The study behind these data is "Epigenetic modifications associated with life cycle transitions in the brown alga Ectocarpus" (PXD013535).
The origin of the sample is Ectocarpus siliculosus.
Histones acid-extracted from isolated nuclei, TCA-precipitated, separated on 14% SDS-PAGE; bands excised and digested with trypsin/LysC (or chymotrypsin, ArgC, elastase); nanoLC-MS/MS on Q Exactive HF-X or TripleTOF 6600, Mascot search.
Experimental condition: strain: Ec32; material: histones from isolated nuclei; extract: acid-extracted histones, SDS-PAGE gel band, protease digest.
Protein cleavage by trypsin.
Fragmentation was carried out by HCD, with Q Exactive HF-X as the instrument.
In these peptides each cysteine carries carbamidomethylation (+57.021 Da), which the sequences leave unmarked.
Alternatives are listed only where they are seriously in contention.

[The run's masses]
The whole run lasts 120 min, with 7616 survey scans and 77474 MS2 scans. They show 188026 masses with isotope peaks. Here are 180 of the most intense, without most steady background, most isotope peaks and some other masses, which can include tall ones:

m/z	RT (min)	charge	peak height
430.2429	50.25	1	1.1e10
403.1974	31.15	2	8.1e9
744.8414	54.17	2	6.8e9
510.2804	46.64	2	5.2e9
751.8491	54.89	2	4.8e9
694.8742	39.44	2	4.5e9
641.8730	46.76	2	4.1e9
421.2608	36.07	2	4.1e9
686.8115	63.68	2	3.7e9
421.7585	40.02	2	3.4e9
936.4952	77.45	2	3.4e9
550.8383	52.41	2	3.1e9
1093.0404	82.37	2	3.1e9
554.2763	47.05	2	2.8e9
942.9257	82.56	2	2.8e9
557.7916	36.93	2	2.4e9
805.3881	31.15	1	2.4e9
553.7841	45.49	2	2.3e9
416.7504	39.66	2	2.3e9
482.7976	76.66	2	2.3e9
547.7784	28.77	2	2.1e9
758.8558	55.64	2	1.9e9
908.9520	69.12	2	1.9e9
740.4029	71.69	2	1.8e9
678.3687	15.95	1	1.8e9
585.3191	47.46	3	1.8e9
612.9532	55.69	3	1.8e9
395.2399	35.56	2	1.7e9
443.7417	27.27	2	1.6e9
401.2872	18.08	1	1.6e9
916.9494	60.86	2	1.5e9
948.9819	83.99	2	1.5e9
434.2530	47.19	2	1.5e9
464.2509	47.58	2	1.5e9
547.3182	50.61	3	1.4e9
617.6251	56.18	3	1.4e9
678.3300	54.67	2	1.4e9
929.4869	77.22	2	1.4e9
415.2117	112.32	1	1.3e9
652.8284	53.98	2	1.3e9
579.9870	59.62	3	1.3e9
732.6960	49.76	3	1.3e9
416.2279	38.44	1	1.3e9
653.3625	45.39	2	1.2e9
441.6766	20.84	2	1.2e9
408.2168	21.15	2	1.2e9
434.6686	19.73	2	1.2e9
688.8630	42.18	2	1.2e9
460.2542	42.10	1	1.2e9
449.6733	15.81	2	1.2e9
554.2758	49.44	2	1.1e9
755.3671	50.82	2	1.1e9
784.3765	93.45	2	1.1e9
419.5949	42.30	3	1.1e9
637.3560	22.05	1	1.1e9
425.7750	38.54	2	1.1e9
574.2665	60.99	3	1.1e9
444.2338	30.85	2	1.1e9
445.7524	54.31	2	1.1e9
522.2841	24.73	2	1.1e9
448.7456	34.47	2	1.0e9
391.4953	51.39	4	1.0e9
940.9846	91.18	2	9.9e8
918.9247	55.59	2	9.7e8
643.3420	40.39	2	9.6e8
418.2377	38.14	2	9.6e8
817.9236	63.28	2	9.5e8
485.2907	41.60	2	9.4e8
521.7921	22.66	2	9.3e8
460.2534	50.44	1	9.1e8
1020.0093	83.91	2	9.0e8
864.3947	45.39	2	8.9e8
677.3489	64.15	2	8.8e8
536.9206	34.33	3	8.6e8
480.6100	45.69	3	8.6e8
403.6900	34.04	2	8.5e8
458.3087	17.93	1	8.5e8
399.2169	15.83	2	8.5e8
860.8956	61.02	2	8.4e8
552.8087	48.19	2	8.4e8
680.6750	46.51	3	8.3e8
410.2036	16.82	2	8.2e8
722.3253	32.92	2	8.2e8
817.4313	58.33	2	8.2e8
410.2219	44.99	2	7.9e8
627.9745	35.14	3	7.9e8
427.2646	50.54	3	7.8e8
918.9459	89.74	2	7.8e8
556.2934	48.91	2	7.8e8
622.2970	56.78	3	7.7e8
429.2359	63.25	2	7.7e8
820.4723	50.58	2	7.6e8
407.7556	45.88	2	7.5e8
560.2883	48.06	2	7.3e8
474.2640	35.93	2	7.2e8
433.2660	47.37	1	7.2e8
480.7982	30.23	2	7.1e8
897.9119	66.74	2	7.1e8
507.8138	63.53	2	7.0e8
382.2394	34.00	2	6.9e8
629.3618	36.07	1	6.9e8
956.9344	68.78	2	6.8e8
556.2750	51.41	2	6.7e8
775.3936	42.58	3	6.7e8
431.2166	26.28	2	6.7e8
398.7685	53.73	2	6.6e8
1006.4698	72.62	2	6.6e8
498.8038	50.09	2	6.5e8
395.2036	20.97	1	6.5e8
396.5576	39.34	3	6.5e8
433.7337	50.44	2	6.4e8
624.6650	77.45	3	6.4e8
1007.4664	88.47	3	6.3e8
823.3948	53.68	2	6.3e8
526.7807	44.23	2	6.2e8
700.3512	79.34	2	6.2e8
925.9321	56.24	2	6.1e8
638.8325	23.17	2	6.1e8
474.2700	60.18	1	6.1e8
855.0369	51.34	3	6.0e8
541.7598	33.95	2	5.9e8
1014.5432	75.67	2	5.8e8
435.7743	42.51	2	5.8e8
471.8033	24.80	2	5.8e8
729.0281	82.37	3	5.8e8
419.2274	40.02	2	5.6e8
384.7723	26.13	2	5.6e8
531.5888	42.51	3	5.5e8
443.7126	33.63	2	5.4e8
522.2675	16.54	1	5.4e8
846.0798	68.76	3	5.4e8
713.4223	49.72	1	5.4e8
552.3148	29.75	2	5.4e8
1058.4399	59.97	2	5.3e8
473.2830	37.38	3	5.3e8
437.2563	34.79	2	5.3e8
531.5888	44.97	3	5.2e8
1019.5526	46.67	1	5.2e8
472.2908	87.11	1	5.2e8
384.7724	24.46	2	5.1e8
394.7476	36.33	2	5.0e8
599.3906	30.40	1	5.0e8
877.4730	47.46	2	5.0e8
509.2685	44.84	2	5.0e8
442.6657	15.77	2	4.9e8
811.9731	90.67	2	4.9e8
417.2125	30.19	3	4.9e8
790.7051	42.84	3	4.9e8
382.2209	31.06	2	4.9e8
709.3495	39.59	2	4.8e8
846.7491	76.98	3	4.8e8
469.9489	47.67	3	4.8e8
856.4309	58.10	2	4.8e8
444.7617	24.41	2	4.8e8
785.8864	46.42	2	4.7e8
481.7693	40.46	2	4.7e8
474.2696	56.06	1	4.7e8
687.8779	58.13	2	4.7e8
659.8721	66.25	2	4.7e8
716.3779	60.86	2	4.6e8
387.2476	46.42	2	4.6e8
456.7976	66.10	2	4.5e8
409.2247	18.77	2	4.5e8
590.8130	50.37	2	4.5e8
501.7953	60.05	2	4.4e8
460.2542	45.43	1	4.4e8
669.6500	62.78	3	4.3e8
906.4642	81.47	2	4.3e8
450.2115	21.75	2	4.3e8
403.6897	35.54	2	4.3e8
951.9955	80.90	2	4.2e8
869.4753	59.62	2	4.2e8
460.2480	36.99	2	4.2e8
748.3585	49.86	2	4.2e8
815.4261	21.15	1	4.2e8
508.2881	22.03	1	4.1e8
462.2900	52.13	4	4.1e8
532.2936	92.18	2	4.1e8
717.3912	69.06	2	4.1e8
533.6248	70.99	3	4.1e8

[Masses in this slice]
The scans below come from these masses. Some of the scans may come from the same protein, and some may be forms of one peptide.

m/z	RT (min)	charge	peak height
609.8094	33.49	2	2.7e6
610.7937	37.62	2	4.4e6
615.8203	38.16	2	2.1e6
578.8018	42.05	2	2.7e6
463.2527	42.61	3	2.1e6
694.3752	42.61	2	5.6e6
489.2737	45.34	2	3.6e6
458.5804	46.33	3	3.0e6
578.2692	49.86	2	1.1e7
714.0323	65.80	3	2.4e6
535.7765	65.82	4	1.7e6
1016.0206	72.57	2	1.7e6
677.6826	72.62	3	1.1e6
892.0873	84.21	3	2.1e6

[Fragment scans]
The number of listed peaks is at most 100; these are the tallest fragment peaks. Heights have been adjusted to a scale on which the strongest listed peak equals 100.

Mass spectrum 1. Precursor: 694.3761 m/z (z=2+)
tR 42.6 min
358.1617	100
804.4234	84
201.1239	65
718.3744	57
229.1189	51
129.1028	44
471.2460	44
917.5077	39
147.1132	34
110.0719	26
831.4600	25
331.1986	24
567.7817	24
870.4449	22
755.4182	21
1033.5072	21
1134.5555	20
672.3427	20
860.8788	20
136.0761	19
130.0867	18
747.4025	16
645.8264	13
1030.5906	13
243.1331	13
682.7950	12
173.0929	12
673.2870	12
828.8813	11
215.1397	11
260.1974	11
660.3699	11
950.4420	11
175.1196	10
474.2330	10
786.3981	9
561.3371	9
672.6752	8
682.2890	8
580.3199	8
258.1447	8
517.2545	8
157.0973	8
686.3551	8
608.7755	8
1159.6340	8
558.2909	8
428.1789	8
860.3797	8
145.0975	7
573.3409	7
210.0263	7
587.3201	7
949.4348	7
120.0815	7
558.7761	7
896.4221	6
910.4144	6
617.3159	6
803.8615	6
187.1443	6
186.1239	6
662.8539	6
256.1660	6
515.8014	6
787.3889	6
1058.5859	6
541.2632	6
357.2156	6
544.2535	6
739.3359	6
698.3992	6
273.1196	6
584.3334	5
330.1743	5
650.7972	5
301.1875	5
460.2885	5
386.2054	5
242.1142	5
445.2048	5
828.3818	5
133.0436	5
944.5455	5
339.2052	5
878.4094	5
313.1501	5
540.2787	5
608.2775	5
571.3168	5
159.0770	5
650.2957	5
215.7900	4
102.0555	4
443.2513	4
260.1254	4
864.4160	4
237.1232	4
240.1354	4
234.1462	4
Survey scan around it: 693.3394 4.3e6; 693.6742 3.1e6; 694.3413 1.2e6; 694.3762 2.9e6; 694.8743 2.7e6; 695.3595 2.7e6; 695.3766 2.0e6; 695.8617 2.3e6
Annotation:
y1: 147.1132
y2: 234.1462
y3: 331.1986
y6: 573.3409
y7: 660.3699
y8: 747.4025
y9: 804.4234
y10: 917.5077
y11: 1030.5906
y11(2+): 515.8014
y12: 1159.6340
y12(2+): 580.3199
b2: 229.1189
b3: 358.1617
b4: 471.2460
b5: 584.3334
y1-H2O: 129.1028
y1-NH3: 130.0867
y12-H2O(2+): 571.3168
a2: 201.1239
a4: 443.2513
GK internal: 186.1239
IE-CO internal: 215.1397
LGS-H2O internal: 240.1354
IE internal: 243.1331
LGS internal: 258.1447
imm E: 102.0555
Suggested sequence: DIELLGSSGGKPSK [high, 99%]
Likely also present: TASANIIPSSTGAAK (2+), giving b2 173.0929, b3 260.1254, b5 445.2048, b6 558.2909, y8 718.3744, y9 831.4600, y10 944.5455, y11 1058.5859

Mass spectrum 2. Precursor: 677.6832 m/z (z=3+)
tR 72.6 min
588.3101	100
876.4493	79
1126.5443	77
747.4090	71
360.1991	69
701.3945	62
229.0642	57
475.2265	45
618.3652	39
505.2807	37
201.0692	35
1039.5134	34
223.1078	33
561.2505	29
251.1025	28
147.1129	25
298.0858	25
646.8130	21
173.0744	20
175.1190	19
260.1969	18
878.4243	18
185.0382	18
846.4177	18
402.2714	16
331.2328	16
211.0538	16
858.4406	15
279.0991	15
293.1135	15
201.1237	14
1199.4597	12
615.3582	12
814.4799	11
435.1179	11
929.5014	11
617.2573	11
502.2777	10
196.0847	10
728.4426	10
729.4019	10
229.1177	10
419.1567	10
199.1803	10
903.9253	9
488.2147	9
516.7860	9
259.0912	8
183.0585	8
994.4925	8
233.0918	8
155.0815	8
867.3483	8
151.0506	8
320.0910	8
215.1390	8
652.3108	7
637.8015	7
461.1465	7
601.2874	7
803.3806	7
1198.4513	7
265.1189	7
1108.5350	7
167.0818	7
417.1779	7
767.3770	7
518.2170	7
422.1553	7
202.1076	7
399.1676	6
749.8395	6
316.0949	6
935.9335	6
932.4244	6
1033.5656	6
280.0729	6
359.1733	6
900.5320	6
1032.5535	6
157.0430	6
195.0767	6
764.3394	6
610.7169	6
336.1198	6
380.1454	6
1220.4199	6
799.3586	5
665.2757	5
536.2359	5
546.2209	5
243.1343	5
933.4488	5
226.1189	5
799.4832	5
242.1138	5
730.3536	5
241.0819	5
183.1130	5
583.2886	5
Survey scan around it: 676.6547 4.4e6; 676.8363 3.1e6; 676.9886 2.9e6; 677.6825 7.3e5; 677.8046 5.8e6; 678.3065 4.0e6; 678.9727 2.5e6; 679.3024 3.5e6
Annotation:
y1: 175.1190
y4: 502.2777
y5: 615.3582
y6: 728.4426
y7: 799.4832
y8: 900.5320
b2: 243.1343
b7: 730.3536
a2: 215.1390
Suggested sequence: ELTEVASSAGDATALLQQAR [fairly high, 90%]

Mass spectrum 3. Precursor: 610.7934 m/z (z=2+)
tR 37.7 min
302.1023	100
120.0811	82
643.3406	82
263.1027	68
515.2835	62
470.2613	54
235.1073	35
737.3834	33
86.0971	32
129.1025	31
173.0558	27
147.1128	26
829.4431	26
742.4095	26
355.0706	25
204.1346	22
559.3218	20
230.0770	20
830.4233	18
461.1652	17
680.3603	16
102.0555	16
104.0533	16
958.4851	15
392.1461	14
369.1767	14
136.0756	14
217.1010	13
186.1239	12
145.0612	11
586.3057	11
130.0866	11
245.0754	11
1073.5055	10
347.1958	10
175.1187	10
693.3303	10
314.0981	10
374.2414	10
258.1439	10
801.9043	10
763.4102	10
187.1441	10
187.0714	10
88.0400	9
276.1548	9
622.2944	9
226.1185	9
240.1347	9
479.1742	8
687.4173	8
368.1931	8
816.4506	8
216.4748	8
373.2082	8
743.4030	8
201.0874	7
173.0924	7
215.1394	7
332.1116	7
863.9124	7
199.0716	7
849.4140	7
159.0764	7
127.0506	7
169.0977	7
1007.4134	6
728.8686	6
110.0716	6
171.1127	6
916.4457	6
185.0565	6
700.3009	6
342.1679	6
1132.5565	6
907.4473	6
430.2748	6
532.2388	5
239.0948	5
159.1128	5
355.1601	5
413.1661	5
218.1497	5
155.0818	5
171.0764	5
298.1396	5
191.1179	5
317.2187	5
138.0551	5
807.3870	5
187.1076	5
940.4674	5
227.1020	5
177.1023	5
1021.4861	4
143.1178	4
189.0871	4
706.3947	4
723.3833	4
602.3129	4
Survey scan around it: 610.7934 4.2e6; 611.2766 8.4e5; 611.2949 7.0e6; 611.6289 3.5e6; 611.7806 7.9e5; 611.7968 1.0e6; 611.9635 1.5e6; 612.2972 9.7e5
Annotation:
y1: 147.1128
y2: 276.1548
y3: 347.1958
y5: 515.2835
y7: 643.3406
y8: 742.4095
y9: 829.4431
y10: 958.4851
y11: 1073.5055
b2: 263.1027
b3: 392.1461
b4: 479.1742
y1-H2O: 129.1025
y1-NH3: 130.0866
y2-H2O: 258.1439
y10-H2O: 940.4674
b4-H2O: 461.1652
a2: 235.1073
GAP internal: 226.1185
APA internal: 240.1347
DES-H2O internal: 314.0981
DES internal: 332.1116
PAAE internal: 369.1767
imm D: 88.0400
imm E: 102.0555
imm F: 120.0811
Suggested sequence: FDESVGAPAAEK [high, 99%]

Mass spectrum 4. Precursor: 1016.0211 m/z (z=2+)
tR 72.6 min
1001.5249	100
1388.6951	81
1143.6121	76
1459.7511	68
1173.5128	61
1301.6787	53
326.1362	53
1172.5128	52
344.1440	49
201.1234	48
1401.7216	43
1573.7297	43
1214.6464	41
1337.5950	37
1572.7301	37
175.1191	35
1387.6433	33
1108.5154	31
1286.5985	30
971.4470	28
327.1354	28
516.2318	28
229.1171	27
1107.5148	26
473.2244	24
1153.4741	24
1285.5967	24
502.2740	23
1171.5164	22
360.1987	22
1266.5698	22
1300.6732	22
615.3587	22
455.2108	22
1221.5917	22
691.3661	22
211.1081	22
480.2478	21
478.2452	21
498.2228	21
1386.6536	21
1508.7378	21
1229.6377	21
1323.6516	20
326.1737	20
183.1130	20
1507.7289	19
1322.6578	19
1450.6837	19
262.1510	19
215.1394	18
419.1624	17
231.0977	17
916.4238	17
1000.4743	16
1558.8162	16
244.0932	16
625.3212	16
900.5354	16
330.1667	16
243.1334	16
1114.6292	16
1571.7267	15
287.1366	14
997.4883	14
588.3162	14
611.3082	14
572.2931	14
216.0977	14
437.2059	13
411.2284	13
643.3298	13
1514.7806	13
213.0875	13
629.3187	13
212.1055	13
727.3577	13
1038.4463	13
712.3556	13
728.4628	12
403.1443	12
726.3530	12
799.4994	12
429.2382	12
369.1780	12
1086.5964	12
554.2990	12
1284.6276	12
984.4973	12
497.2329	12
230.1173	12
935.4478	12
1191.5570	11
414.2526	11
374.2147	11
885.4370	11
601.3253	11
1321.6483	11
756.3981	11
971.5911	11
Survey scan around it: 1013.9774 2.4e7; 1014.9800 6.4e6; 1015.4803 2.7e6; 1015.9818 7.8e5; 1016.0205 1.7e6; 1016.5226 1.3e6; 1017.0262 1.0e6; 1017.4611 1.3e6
Same neutral mass as scan 2, at another charge and at about the same time. The peaks in common include scan 2's b2, y1, y4, y5 and y8.
Annotation:
y1: 175.1191
y3: 374.2147
y4: 502.2740
y5: 615.3587
y8: 900.5354
y10: 1086.5964
y11: 1143.6121
y12: 1214.6464
y13: 1301.6787
y15: 1459.7511
y16: 1558.8162
b2: 243.1334
b4: 473.2244
b5: 572.2931
b6: 643.3298
b3-H2O: 326.1737
b4-H2O: 455.2108
b6-H2O: 625.3212
b7-H2O: 712.3556
b14-H2O: 1285.5967
a2: 215.1394
SAG internal: 216.0977
AGD internal: 244.0932
TEV internal: 330.1667
b14-H2O M+1: 1286.5985
Suggested sequence: ELTEVASSAGDATALLQQAR [high, 99%]

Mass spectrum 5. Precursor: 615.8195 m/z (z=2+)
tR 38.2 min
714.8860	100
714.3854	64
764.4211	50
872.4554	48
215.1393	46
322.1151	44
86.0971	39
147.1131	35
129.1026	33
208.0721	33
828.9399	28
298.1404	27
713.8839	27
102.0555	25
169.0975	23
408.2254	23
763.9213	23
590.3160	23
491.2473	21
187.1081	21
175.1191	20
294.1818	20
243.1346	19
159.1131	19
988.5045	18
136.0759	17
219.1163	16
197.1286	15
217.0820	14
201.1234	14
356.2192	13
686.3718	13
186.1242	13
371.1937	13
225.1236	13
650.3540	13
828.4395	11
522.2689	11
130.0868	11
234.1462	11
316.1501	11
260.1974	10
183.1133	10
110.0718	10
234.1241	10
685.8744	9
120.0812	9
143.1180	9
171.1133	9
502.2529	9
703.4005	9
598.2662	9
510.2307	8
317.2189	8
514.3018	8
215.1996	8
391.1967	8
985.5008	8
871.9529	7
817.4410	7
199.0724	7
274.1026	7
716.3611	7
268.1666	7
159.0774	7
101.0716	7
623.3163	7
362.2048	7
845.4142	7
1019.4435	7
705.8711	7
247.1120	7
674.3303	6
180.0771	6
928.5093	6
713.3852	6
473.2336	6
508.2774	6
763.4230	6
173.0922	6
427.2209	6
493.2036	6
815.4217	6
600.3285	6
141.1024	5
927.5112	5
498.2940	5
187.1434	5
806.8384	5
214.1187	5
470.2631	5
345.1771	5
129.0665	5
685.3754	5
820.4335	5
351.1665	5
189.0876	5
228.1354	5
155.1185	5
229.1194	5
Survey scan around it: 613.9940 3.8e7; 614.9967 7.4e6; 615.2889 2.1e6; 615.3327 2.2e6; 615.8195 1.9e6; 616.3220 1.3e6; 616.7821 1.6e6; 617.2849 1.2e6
Annotation:
y1: 147.1131
y2: 234.1462
y3: 362.2048
y4: 491.2473
y5: 590.3160
y6: 703.4005
y7: 817.4410
y9: 988.5045
b2: 243.1346
y1-H2O: 129.1026
y1-NH3: 130.0868
y3-NH3: 345.1771
y4-H2O: 473.2336
y6-NH3: 686.3718
b2-H2O: 225.1236
b5-H2O: 510.2307
b6-H2O: 623.3163
a1: 102.0555
a2: 215.1393
LVEQ internal: 470.2631
imm L/I: 86.0971
imm Q: 101.0716
Suggested sequence: ELGNNLVEQSK [high, 99%]

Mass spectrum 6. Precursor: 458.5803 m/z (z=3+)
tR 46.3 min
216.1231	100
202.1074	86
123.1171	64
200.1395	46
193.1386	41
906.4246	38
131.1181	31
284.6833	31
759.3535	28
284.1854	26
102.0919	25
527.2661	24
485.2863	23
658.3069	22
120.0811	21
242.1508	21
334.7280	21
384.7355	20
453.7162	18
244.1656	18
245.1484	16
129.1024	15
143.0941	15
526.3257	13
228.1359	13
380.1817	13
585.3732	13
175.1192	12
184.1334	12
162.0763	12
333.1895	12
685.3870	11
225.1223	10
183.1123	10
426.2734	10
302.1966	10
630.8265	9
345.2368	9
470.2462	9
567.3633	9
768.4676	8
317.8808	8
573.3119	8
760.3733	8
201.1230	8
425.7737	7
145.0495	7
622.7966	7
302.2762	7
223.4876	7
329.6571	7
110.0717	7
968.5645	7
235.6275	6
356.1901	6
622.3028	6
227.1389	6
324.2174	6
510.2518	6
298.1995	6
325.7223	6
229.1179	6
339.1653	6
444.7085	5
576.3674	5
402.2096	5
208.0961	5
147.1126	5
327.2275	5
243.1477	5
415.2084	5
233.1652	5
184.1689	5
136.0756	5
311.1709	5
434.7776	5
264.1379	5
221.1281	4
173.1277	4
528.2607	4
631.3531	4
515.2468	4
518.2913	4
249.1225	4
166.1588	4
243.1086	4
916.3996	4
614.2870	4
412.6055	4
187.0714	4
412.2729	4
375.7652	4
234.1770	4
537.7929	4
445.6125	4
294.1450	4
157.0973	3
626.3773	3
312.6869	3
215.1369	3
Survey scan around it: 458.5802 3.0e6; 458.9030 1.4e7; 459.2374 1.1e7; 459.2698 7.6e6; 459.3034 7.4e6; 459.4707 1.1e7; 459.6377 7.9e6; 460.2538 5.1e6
Annotation:
y1: 175.1192
y4: 518.2913
y9(2+): 537.7929
y10(2+): 573.3119
y11(2+): 630.8265
b2: 229.1179
a2: 201.1230
Suggested sequence: LDAADKELETLR [very low, 35%]
Likely also present: LQNIFTMGHGTR (3+), giving b2 242.1508, y3 333.1895, b3 356.1901, y4 470.2462, y5 527.2661, y6 658.3069, y7 759.3535, y8 906.4246

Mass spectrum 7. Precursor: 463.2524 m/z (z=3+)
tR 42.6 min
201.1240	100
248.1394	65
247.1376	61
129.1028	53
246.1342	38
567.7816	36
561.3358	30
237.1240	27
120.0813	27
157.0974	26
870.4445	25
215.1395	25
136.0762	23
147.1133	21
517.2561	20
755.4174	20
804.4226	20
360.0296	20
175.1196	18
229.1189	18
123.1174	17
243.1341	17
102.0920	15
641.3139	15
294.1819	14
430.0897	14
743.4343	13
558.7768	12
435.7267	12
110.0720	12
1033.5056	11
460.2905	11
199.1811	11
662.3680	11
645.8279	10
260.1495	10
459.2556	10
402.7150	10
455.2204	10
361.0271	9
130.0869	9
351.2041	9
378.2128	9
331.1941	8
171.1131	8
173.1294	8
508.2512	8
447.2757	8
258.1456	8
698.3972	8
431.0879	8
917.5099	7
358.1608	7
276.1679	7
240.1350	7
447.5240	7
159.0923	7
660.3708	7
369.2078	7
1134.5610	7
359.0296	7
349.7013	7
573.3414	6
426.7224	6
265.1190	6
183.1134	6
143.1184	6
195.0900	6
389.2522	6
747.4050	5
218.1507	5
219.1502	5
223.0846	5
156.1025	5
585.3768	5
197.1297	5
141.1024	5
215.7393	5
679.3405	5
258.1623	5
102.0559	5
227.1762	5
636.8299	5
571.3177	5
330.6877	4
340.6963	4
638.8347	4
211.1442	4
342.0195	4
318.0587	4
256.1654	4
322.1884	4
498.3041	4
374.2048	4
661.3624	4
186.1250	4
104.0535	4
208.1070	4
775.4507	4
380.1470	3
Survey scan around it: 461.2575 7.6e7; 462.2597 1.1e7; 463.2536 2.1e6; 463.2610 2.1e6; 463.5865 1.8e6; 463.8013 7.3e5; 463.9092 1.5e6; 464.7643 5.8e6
Same neutral mass as scan 1, at another charge and at about the same time. Recurring here: scan 1's b3, y1, y3, y6, y7, y8, y9 and y10.
Annotation:
y1: 147.1133
y3: 331.1941
y6: 573.3414
y7: 660.3708
y7(2+): 330.6877
y8: 747.4050
y8(2+): 374.2048
y9: 804.4226
y9(2+): 402.7150
y10: 917.5099
y10(2+): 459.2556
b2: 229.1189
b3: 358.1608
y1-H2O: 129.1028
y1-NH3: 130.0869
y3-H2O(2+): 157.0974
y5-H2O: 498.3041
y12-H2O(2+): 571.3177
a2: 201.1240
LGS-H2O internal: 240.1350
LGS internal: 258.1456
imm E: 102.0559
Suggested sequence: DIELLGSSGGKPSK [high, 99%]

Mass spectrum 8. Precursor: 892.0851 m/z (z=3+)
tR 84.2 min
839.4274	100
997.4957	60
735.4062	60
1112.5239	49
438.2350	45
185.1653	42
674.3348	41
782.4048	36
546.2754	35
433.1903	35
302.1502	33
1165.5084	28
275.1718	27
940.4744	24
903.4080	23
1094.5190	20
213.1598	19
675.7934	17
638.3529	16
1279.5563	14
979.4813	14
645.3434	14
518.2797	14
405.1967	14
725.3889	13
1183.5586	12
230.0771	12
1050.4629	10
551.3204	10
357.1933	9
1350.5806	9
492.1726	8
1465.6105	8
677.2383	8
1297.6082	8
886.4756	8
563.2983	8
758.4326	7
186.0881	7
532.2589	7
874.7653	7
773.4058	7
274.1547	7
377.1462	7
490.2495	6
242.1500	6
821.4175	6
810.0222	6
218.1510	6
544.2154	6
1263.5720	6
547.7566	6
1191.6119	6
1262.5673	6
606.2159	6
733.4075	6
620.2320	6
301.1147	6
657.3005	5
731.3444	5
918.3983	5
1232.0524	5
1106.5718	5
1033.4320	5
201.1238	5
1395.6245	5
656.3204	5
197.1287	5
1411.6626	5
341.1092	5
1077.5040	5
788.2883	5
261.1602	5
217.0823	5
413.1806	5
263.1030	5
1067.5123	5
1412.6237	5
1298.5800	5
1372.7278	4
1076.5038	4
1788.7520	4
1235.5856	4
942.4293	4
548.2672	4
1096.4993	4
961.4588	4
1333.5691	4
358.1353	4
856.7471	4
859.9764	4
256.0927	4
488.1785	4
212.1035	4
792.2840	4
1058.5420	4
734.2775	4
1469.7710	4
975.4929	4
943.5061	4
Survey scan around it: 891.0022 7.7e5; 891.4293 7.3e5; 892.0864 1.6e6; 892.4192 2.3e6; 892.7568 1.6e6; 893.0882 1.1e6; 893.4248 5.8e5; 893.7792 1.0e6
Annotation:
y2: 218.1510
y3: 275.1718
y4: 438.2350
y5: 551.3204
y6: 638.3529
y7: 725.3889
y8: 782.4048
y9: 839.4274
y10: 940.4744
y11: 997.4957
y12: 1112.5239
y13: 1183.5586
y14: 1297.6082
y15: 1412.6237
y19: 1788.7520
b2: 213.1598
b6: 645.3434
b7: 758.4326
b9: 943.5061
y2-NH3: 201.1238
y9-H2O: 821.4175
y11-H2O: 979.4813
y11-H2O(2+): 490.2495
y12-H2O: 1094.5190
y12-H2O(2+): 547.7566
a2: 185.1653
QG internal: 186.0881
DN internal: 230.0771
LQ internal: 242.1500
DF internal: 263.1030
DNA internal: 301.1147
PGF internal: 302.1502
QGGD internal: 358.1353
FDN internal: 377.1462
PGFM internal: 433.1903
DFDN internal: 492.1726
PGFML internal: 546.2754
PGFMLQ internal: 674.3348
Suggested sequence: VIPGFMLQGGDFDNADGTGGSSIYGAK [high, 99%]

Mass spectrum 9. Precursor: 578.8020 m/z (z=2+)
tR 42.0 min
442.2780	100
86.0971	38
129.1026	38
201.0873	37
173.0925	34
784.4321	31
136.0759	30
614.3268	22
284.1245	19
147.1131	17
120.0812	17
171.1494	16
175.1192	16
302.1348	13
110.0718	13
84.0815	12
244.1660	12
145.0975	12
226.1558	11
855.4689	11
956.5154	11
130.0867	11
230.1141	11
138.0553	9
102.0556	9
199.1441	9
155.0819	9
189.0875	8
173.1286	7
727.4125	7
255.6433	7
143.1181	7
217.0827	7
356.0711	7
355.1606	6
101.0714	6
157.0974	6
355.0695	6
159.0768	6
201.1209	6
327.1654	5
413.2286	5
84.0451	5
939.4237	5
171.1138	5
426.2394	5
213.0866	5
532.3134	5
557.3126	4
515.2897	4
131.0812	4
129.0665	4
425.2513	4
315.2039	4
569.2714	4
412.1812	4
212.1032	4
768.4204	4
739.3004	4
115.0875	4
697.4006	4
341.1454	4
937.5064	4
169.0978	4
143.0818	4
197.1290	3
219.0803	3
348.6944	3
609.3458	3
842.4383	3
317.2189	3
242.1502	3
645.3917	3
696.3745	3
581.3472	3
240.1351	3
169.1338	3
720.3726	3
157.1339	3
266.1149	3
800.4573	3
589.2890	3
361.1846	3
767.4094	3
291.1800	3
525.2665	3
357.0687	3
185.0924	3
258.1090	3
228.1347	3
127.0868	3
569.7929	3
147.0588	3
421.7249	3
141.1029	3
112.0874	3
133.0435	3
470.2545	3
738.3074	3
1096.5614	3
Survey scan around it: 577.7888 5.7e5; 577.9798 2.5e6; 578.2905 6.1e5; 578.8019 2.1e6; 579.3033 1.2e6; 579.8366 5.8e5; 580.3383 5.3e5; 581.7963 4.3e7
Annotation:
y1: 175.1192
y4: 442.2780
y6: 614.3268
y7: 727.4125
y8: 784.4321
y9: 855.4689
y10: 956.5154
b2: 201.0873
b3: 302.1348
y4-NH3: 425.2513
y8-NH3: 767.4094
b3-H2O: 284.1245
b4-H2O: 355.1606
b5-H2O: 412.1812
b6-H2O: 525.2665
a2: 173.0925
precursor-H2O(2+): 569.7929
AG-CO internal: 101.0714
PG-CO internal: 127.0868
AG internal: 129.0665
GL-CO internal: 143.1181
PG internal: 155.0819
GL internal: 171.1138
DP-CO internal: 185.0924
TAG-H2O internal: 212.1032
DP internal: 213.0866
GLG internal: 228.1347
TAG internal: 230.1141
AGL internal: 242.1502
imm E-H2O: 84.0451
imm L/I: 86.0971
imm E: 102.0556
imm R-NH3: 112.0874
Suggested sequence: AETAGLGDPGLR [high, 99%]

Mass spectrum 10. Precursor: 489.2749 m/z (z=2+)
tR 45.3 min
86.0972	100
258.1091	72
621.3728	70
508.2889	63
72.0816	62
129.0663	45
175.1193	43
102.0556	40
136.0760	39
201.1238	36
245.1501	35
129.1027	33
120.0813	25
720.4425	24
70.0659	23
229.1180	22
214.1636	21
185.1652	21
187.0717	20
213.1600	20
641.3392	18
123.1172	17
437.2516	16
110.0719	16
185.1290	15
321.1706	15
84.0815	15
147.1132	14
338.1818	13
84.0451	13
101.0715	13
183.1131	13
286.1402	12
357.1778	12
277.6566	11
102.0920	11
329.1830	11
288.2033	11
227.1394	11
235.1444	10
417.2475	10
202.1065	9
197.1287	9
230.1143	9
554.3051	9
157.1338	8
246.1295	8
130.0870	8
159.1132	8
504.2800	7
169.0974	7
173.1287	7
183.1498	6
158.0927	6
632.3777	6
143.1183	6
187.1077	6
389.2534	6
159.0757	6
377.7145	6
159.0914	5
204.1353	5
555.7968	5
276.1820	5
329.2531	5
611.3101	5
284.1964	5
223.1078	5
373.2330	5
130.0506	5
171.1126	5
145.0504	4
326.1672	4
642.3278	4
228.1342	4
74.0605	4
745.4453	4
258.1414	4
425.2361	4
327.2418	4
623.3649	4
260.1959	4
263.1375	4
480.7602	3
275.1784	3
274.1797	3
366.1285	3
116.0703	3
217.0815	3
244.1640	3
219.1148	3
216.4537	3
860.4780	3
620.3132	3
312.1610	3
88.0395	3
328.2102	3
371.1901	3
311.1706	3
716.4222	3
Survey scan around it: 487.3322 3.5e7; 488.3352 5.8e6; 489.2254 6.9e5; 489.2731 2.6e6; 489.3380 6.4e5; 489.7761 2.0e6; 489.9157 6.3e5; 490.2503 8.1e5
Annotation:
y1: 175.1193
y2: 338.1818
y3: 437.2516
y4: 508.2889
y5: 621.3728
y6: 720.4425
b2: 129.0663
b3: 258.1091
b4: 357.1778
y1-NH3: 158.0927
a2: 101.0715
a3: 230.1143
a4: 329.1830
precursor-NH3(2+): 480.7602
AV-CO internal: 143.1183
LA-CO internal: 157.1338
GE-CO internal: 159.0757
AV internal: 171.1126
LA internal: 185.1290
VL-CO internal: 185.1652
GE internal: 187.0717
EV-CO internal: 201.1238
VL internal: 213.1600
EV internal: 229.1180
VY-CO internal: 235.1444
VY internal: 263.1375
VLA internal: 284.1964
GEV internal: 286.1402
imm V: 72.0816
imm E-H2O: 84.0451
imm L/I: 86.0972
imm E: 102.0556
imm Y: 136.0760
Suggested sequence: AGEVLAVYR [high, 99%]

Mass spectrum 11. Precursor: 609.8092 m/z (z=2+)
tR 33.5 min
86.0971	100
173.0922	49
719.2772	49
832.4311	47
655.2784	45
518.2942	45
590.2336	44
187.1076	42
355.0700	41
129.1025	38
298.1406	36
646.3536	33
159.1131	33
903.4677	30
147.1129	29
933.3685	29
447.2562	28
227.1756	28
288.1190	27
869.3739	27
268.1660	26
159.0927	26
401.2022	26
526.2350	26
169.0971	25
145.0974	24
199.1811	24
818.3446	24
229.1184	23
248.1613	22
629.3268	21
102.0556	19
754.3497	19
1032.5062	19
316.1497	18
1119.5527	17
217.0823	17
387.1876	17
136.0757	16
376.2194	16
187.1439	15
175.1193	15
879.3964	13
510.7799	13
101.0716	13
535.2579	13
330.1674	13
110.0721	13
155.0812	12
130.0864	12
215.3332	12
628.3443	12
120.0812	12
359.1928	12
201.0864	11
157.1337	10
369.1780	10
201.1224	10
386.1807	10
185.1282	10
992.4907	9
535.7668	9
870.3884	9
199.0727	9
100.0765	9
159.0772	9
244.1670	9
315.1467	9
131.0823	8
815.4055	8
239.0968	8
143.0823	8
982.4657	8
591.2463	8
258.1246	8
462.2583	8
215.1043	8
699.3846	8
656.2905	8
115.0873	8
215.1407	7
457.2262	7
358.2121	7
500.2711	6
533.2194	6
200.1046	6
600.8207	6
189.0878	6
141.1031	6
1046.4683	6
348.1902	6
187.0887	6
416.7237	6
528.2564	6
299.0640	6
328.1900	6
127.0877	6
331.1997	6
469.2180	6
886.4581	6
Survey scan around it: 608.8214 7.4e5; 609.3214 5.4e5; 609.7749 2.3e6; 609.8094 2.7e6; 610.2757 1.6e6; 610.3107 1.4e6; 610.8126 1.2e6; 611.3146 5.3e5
Annotation:
y1: 147.1129
y2: 248.1613
y3: 376.2194
y4: 447.2562
y5: 518.2942
y6: 646.3536
y7: 832.4311
y7(2+): 416.7237
y8: 903.4677
y9: 1032.5062
y10: 1119.5527
b2: 187.1076
b3: 316.1497
b4: 387.1876
y1-H2O: 129.1025
y1-NH3: 130.0864
y3-H2O: 358.2121
y3-NH3: 359.1928
y6-H2O: 628.3443
y6-NH3: 629.3268
y7-NH3: 815.4055
b2-H2O: 169.0971
b3-H2O: 298.1406
b4-H2O: 369.1780
b7-H2O: 754.3497
a2: 159.1131
SEA internal: 288.1190
AWQ internal: 386.1807
imm Q: 101.0716
imm E: 102.0556
imm W: 159.0927
Suggested sequence: VSEAWQAAQTK [high, 99%]

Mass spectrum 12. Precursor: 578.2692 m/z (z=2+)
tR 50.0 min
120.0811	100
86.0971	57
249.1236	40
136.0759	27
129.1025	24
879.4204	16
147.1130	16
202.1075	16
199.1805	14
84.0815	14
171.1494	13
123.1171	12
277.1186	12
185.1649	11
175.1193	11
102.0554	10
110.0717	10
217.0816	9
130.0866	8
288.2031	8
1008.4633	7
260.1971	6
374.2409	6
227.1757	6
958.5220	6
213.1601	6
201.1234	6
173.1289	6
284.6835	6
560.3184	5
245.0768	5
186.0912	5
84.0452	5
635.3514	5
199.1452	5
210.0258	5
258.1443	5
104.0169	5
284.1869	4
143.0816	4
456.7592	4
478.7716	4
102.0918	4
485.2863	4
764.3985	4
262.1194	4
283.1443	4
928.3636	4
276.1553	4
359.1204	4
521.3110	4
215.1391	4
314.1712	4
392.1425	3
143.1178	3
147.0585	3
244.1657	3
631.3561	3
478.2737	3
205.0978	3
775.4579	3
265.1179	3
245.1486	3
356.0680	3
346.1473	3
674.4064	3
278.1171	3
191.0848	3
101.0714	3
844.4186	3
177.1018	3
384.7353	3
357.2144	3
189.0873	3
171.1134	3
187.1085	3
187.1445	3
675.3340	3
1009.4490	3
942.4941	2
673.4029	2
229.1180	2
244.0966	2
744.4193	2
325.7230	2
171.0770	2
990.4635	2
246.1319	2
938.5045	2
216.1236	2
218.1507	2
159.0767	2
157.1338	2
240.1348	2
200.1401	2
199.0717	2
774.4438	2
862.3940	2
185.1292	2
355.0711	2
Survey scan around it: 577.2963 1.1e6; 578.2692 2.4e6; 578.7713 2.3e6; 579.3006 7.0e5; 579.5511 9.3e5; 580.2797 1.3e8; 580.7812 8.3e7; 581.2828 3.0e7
Annotation:
y1: 147.1130
y2: 260.1971
y3: 374.2409
y4: 521.3110
y5: 635.3514
y6: 764.3985
y7: 879.4204
y8: 1008.4633
b2: 277.1186
b3: 392.1425
y1-H2O: 129.1025
y1-NH3: 130.0866
y3-NH3: 357.2144
y7-NH3: 862.3940
a2: 249.1236
ED-CO internal: 217.0816
ED internal: 245.0768
NF internal: 262.1194
DEN internal: 359.1204
imm E-H2O: 84.0452
imm K-NH3: 84.0815
imm L/I: 86.0971
imm E: 102.0554
imm F: 120.0811
Suggested sequence: FEDENFNLK [high, 99%]

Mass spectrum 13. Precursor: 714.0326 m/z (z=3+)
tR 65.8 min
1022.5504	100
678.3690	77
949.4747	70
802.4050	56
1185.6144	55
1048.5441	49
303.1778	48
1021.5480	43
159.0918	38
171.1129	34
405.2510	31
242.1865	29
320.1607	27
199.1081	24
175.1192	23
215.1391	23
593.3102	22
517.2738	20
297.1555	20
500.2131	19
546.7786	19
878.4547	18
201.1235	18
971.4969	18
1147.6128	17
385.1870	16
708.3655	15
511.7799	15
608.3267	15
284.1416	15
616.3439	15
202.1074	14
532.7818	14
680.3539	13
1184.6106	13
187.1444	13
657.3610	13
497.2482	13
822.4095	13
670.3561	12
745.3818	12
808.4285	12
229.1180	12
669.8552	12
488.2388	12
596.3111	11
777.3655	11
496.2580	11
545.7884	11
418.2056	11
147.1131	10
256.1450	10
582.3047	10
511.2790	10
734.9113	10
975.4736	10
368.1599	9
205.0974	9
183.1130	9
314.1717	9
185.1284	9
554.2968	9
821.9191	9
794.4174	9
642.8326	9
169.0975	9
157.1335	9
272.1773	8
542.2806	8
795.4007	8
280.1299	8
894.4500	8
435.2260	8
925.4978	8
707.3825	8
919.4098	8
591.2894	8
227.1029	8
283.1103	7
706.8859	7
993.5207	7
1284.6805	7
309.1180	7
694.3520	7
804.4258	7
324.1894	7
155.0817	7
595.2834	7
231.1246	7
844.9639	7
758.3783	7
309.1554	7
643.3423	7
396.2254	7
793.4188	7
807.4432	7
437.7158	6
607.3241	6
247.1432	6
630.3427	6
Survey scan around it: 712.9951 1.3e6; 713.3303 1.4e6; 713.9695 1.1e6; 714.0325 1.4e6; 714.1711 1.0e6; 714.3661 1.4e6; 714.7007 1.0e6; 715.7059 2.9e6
Annotation:
y1: 175.1192
y3: 303.1778
y4: 418.2056
y5: 517.2738
y6: 616.3439
y7: 745.3818
y8: 802.4050
y9: 949.4747
y10: 1048.5441
y11: 1147.6128
y12: 1284.6805
y12(2+): 642.8326
y13(2+): 706.8859
y15(2+): 821.9191
y16(2+): 878.4547
y17(2+): 971.4969
y18(3+): 680.3539
b2: 199.1081
b3: 385.1870
b8(2+): 497.2482
b9(2+): 546.7786
b10(2+): 596.3111
b11(2+): 669.8552
b5-H2O: 595.2834
b8-H2O: 975.4736
b8-H2O(2+): 488.2388
a2: 171.1129
precursor-NH3(3+): 708.3655
VVD internal: 314.1717
imm W: 159.0918
b11(2+) M+1: 670.3561
y13(2+) M+1: 707.3825
Suggested sequence: TPWLDDKHVVFGEVVDGAR [high, 99%]

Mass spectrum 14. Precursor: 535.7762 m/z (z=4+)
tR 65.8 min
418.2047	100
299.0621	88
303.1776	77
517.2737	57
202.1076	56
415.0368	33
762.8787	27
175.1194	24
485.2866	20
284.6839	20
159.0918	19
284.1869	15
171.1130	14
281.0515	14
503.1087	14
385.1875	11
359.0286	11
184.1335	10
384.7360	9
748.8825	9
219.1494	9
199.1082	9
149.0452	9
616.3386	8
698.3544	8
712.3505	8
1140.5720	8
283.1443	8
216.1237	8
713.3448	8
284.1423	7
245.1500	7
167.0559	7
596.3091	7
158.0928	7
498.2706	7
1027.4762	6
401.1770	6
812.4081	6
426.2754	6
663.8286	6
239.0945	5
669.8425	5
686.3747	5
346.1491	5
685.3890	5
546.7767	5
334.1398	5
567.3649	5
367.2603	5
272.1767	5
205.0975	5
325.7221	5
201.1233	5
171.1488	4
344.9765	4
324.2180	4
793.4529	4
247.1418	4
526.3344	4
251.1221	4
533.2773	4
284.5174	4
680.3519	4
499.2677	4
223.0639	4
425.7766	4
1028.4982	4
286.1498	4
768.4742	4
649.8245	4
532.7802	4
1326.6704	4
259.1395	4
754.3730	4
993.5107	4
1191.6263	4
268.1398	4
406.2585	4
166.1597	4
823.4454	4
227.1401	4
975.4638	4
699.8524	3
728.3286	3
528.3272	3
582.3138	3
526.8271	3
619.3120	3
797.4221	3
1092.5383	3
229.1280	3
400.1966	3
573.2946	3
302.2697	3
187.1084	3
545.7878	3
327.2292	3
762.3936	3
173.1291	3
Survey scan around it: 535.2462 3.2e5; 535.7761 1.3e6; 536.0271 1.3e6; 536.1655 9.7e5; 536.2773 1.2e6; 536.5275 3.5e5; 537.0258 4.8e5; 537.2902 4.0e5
The same neutral mass as scan 13, in a different charge state and at about the same time. Shared peaks include scan 13's b10(2+), b11(2+), y1, y3, y4, y5, y6 and y18(3+).
Annotation:
y1: 175.1194
y3: 303.1776
y4: 418.2047
y5: 517.2737
y5(2+): 259.1395
y6: 616.3386
y18(3+): 680.3519
b2: 199.1082
b3: 385.1875
b4: 498.2706
b6: 728.3286
b9: 1092.5383
b9(2+): 546.7767
b10: 1191.6263
b10(2+): 596.3091
b11(2+): 669.8425
b12(2+): 698.3544
b13(2+): 762.8787
b14(2+): 812.4081
y1-NH3: 158.0928
y2-NH3: 229.1280
y3-NH3: 286.1498
y4-H2O: 400.1966
y4-NH3: 401.1770
y5-H2O: 499.2677
b8-H2O: 975.4638
b13-NH3(2+): 754.3730
a2: 171.1130
FG internal: 205.0975
VF-CO internal: 219.1494
VF internal: 247.1418
FGE internal: 334.1398
imm W: 159.0918
Suggested sequence: TPWLDDKHVVFGEVVDGAR [high, 99%]

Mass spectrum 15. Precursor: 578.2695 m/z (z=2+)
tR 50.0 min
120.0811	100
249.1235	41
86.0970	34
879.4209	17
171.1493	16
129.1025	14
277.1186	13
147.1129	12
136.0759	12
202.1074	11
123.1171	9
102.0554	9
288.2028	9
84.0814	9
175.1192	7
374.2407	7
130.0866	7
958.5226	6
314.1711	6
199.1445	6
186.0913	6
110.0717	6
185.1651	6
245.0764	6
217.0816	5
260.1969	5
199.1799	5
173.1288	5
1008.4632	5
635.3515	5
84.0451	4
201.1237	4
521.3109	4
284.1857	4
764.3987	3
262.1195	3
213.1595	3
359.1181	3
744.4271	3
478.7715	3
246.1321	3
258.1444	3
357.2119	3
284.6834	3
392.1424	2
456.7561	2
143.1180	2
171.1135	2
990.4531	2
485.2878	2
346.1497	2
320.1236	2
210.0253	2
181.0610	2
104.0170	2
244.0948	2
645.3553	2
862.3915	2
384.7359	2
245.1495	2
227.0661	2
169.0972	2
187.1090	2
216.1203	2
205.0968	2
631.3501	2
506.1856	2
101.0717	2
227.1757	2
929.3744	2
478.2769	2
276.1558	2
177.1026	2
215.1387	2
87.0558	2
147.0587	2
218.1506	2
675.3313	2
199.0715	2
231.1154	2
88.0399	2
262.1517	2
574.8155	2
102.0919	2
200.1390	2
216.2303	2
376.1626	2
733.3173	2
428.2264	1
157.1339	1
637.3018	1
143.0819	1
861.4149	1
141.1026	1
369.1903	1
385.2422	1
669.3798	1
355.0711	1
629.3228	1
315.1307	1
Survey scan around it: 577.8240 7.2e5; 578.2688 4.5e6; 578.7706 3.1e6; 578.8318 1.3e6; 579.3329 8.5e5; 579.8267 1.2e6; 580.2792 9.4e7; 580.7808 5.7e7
Same precursor as scan 12 and at about the same time. Shared peaks include scan 12's y1, y2, y3, y4, y5, y6, y7 and y8.
Annotation:
y1: 147.1129
y2: 260.1969
y3: 374.2407
y4: 521.3109
y5: 635.3515
y6: 764.3987
y7: 879.4209
y8: 1008.4632
b2: 277.1186
b3: 392.1424
y1-H2O: 129.1025
y1-NH3: 130.0866
y3-NH3: 357.2119
y7-H2O: 861.4149
y7-NH3: 862.3915
y8-H2O: 990.4531
a2: 249.1235
ED-CO internal: 217.0816
ED-H2O internal: 227.0661
EN internal: 244.0948
ED internal: 245.0764
NF internal: 262.1195
DEN internal: 359.1181
NFN internal: 376.1626
DENF internal: 506.1856
imm E-H2O: 84.0451
imm K-NH3: 84.0814
imm L/I: 86.0970
imm N: 87.0558
imm D: 88.0399
imm E: 102.0554
imm F: 120.0811
Suggested sequence: FEDENFNLK [high, 99%]

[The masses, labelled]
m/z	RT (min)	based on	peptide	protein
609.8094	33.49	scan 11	VSEAWQAAQTK	Uncharacterized protein (D8LEL9)
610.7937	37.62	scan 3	FDESVGAPAAEK	Uncharacterized protein (D8LEL9)
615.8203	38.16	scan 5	ELGNNLVEQSK	Uncharacterized protein (D8LEL9)
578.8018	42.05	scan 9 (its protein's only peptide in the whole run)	AETAGLGDPGLR	GLURS (rests on one peptide)
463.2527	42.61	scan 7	DIELLGSSGGKPSK	peptidylprolyl isomerase (D8LHP1)
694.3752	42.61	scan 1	DIELLGSSGGKPSK	peptidylprolyl isomerase (D8LHP1)
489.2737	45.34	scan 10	AGEVLAVYR	Uncharacterized protein (D8LEL9)
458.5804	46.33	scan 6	LDAADKELETLR (only a guess)	Uncharacterized protein (D8LEL9), if the peptide is right
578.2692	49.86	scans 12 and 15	FEDENFNLK	peptidylprolyl isomerase (D8LHP1)
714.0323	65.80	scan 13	TPWLDDKHVVFGEVVDGAR	peptidylprolyl isomerase (D8LHP1)
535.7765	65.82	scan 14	TPWLDDKHVVFGEVVDGAR	peptidylprolyl isomerase (D8LHP1)
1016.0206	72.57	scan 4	ELTEVASSAGDATALLQQAR	Uncharacterized protein (D8LEL9)
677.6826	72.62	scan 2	ELTEVASSAGDATALLQQAR	Uncharacterized protein (D8LEL9)
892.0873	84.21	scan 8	VIPGFMLQGGDFDNADGTGGSSIYGAK	peptidylprolyl isomerase (D8LHP1)

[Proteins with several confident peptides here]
- Scans 1, 7, 8, 12, 13, 14 and 15: 4 peptides of peptidylprolyl isomerase (Esi_0197_0055, D8LHP1). These scans cover residues 228-263, 291-309 and 313-326 of its 336 residues.
- Scans 2, 3, 4, 5, 10 and 11: 5 peptides of Uncharacterized protein (Esi_0132_0046, D8LEL9). These scans cover residues 171-190, 315-325, 375-383, 386-397 and 405-415 of its 535 residues. Scan 6 may belong here too.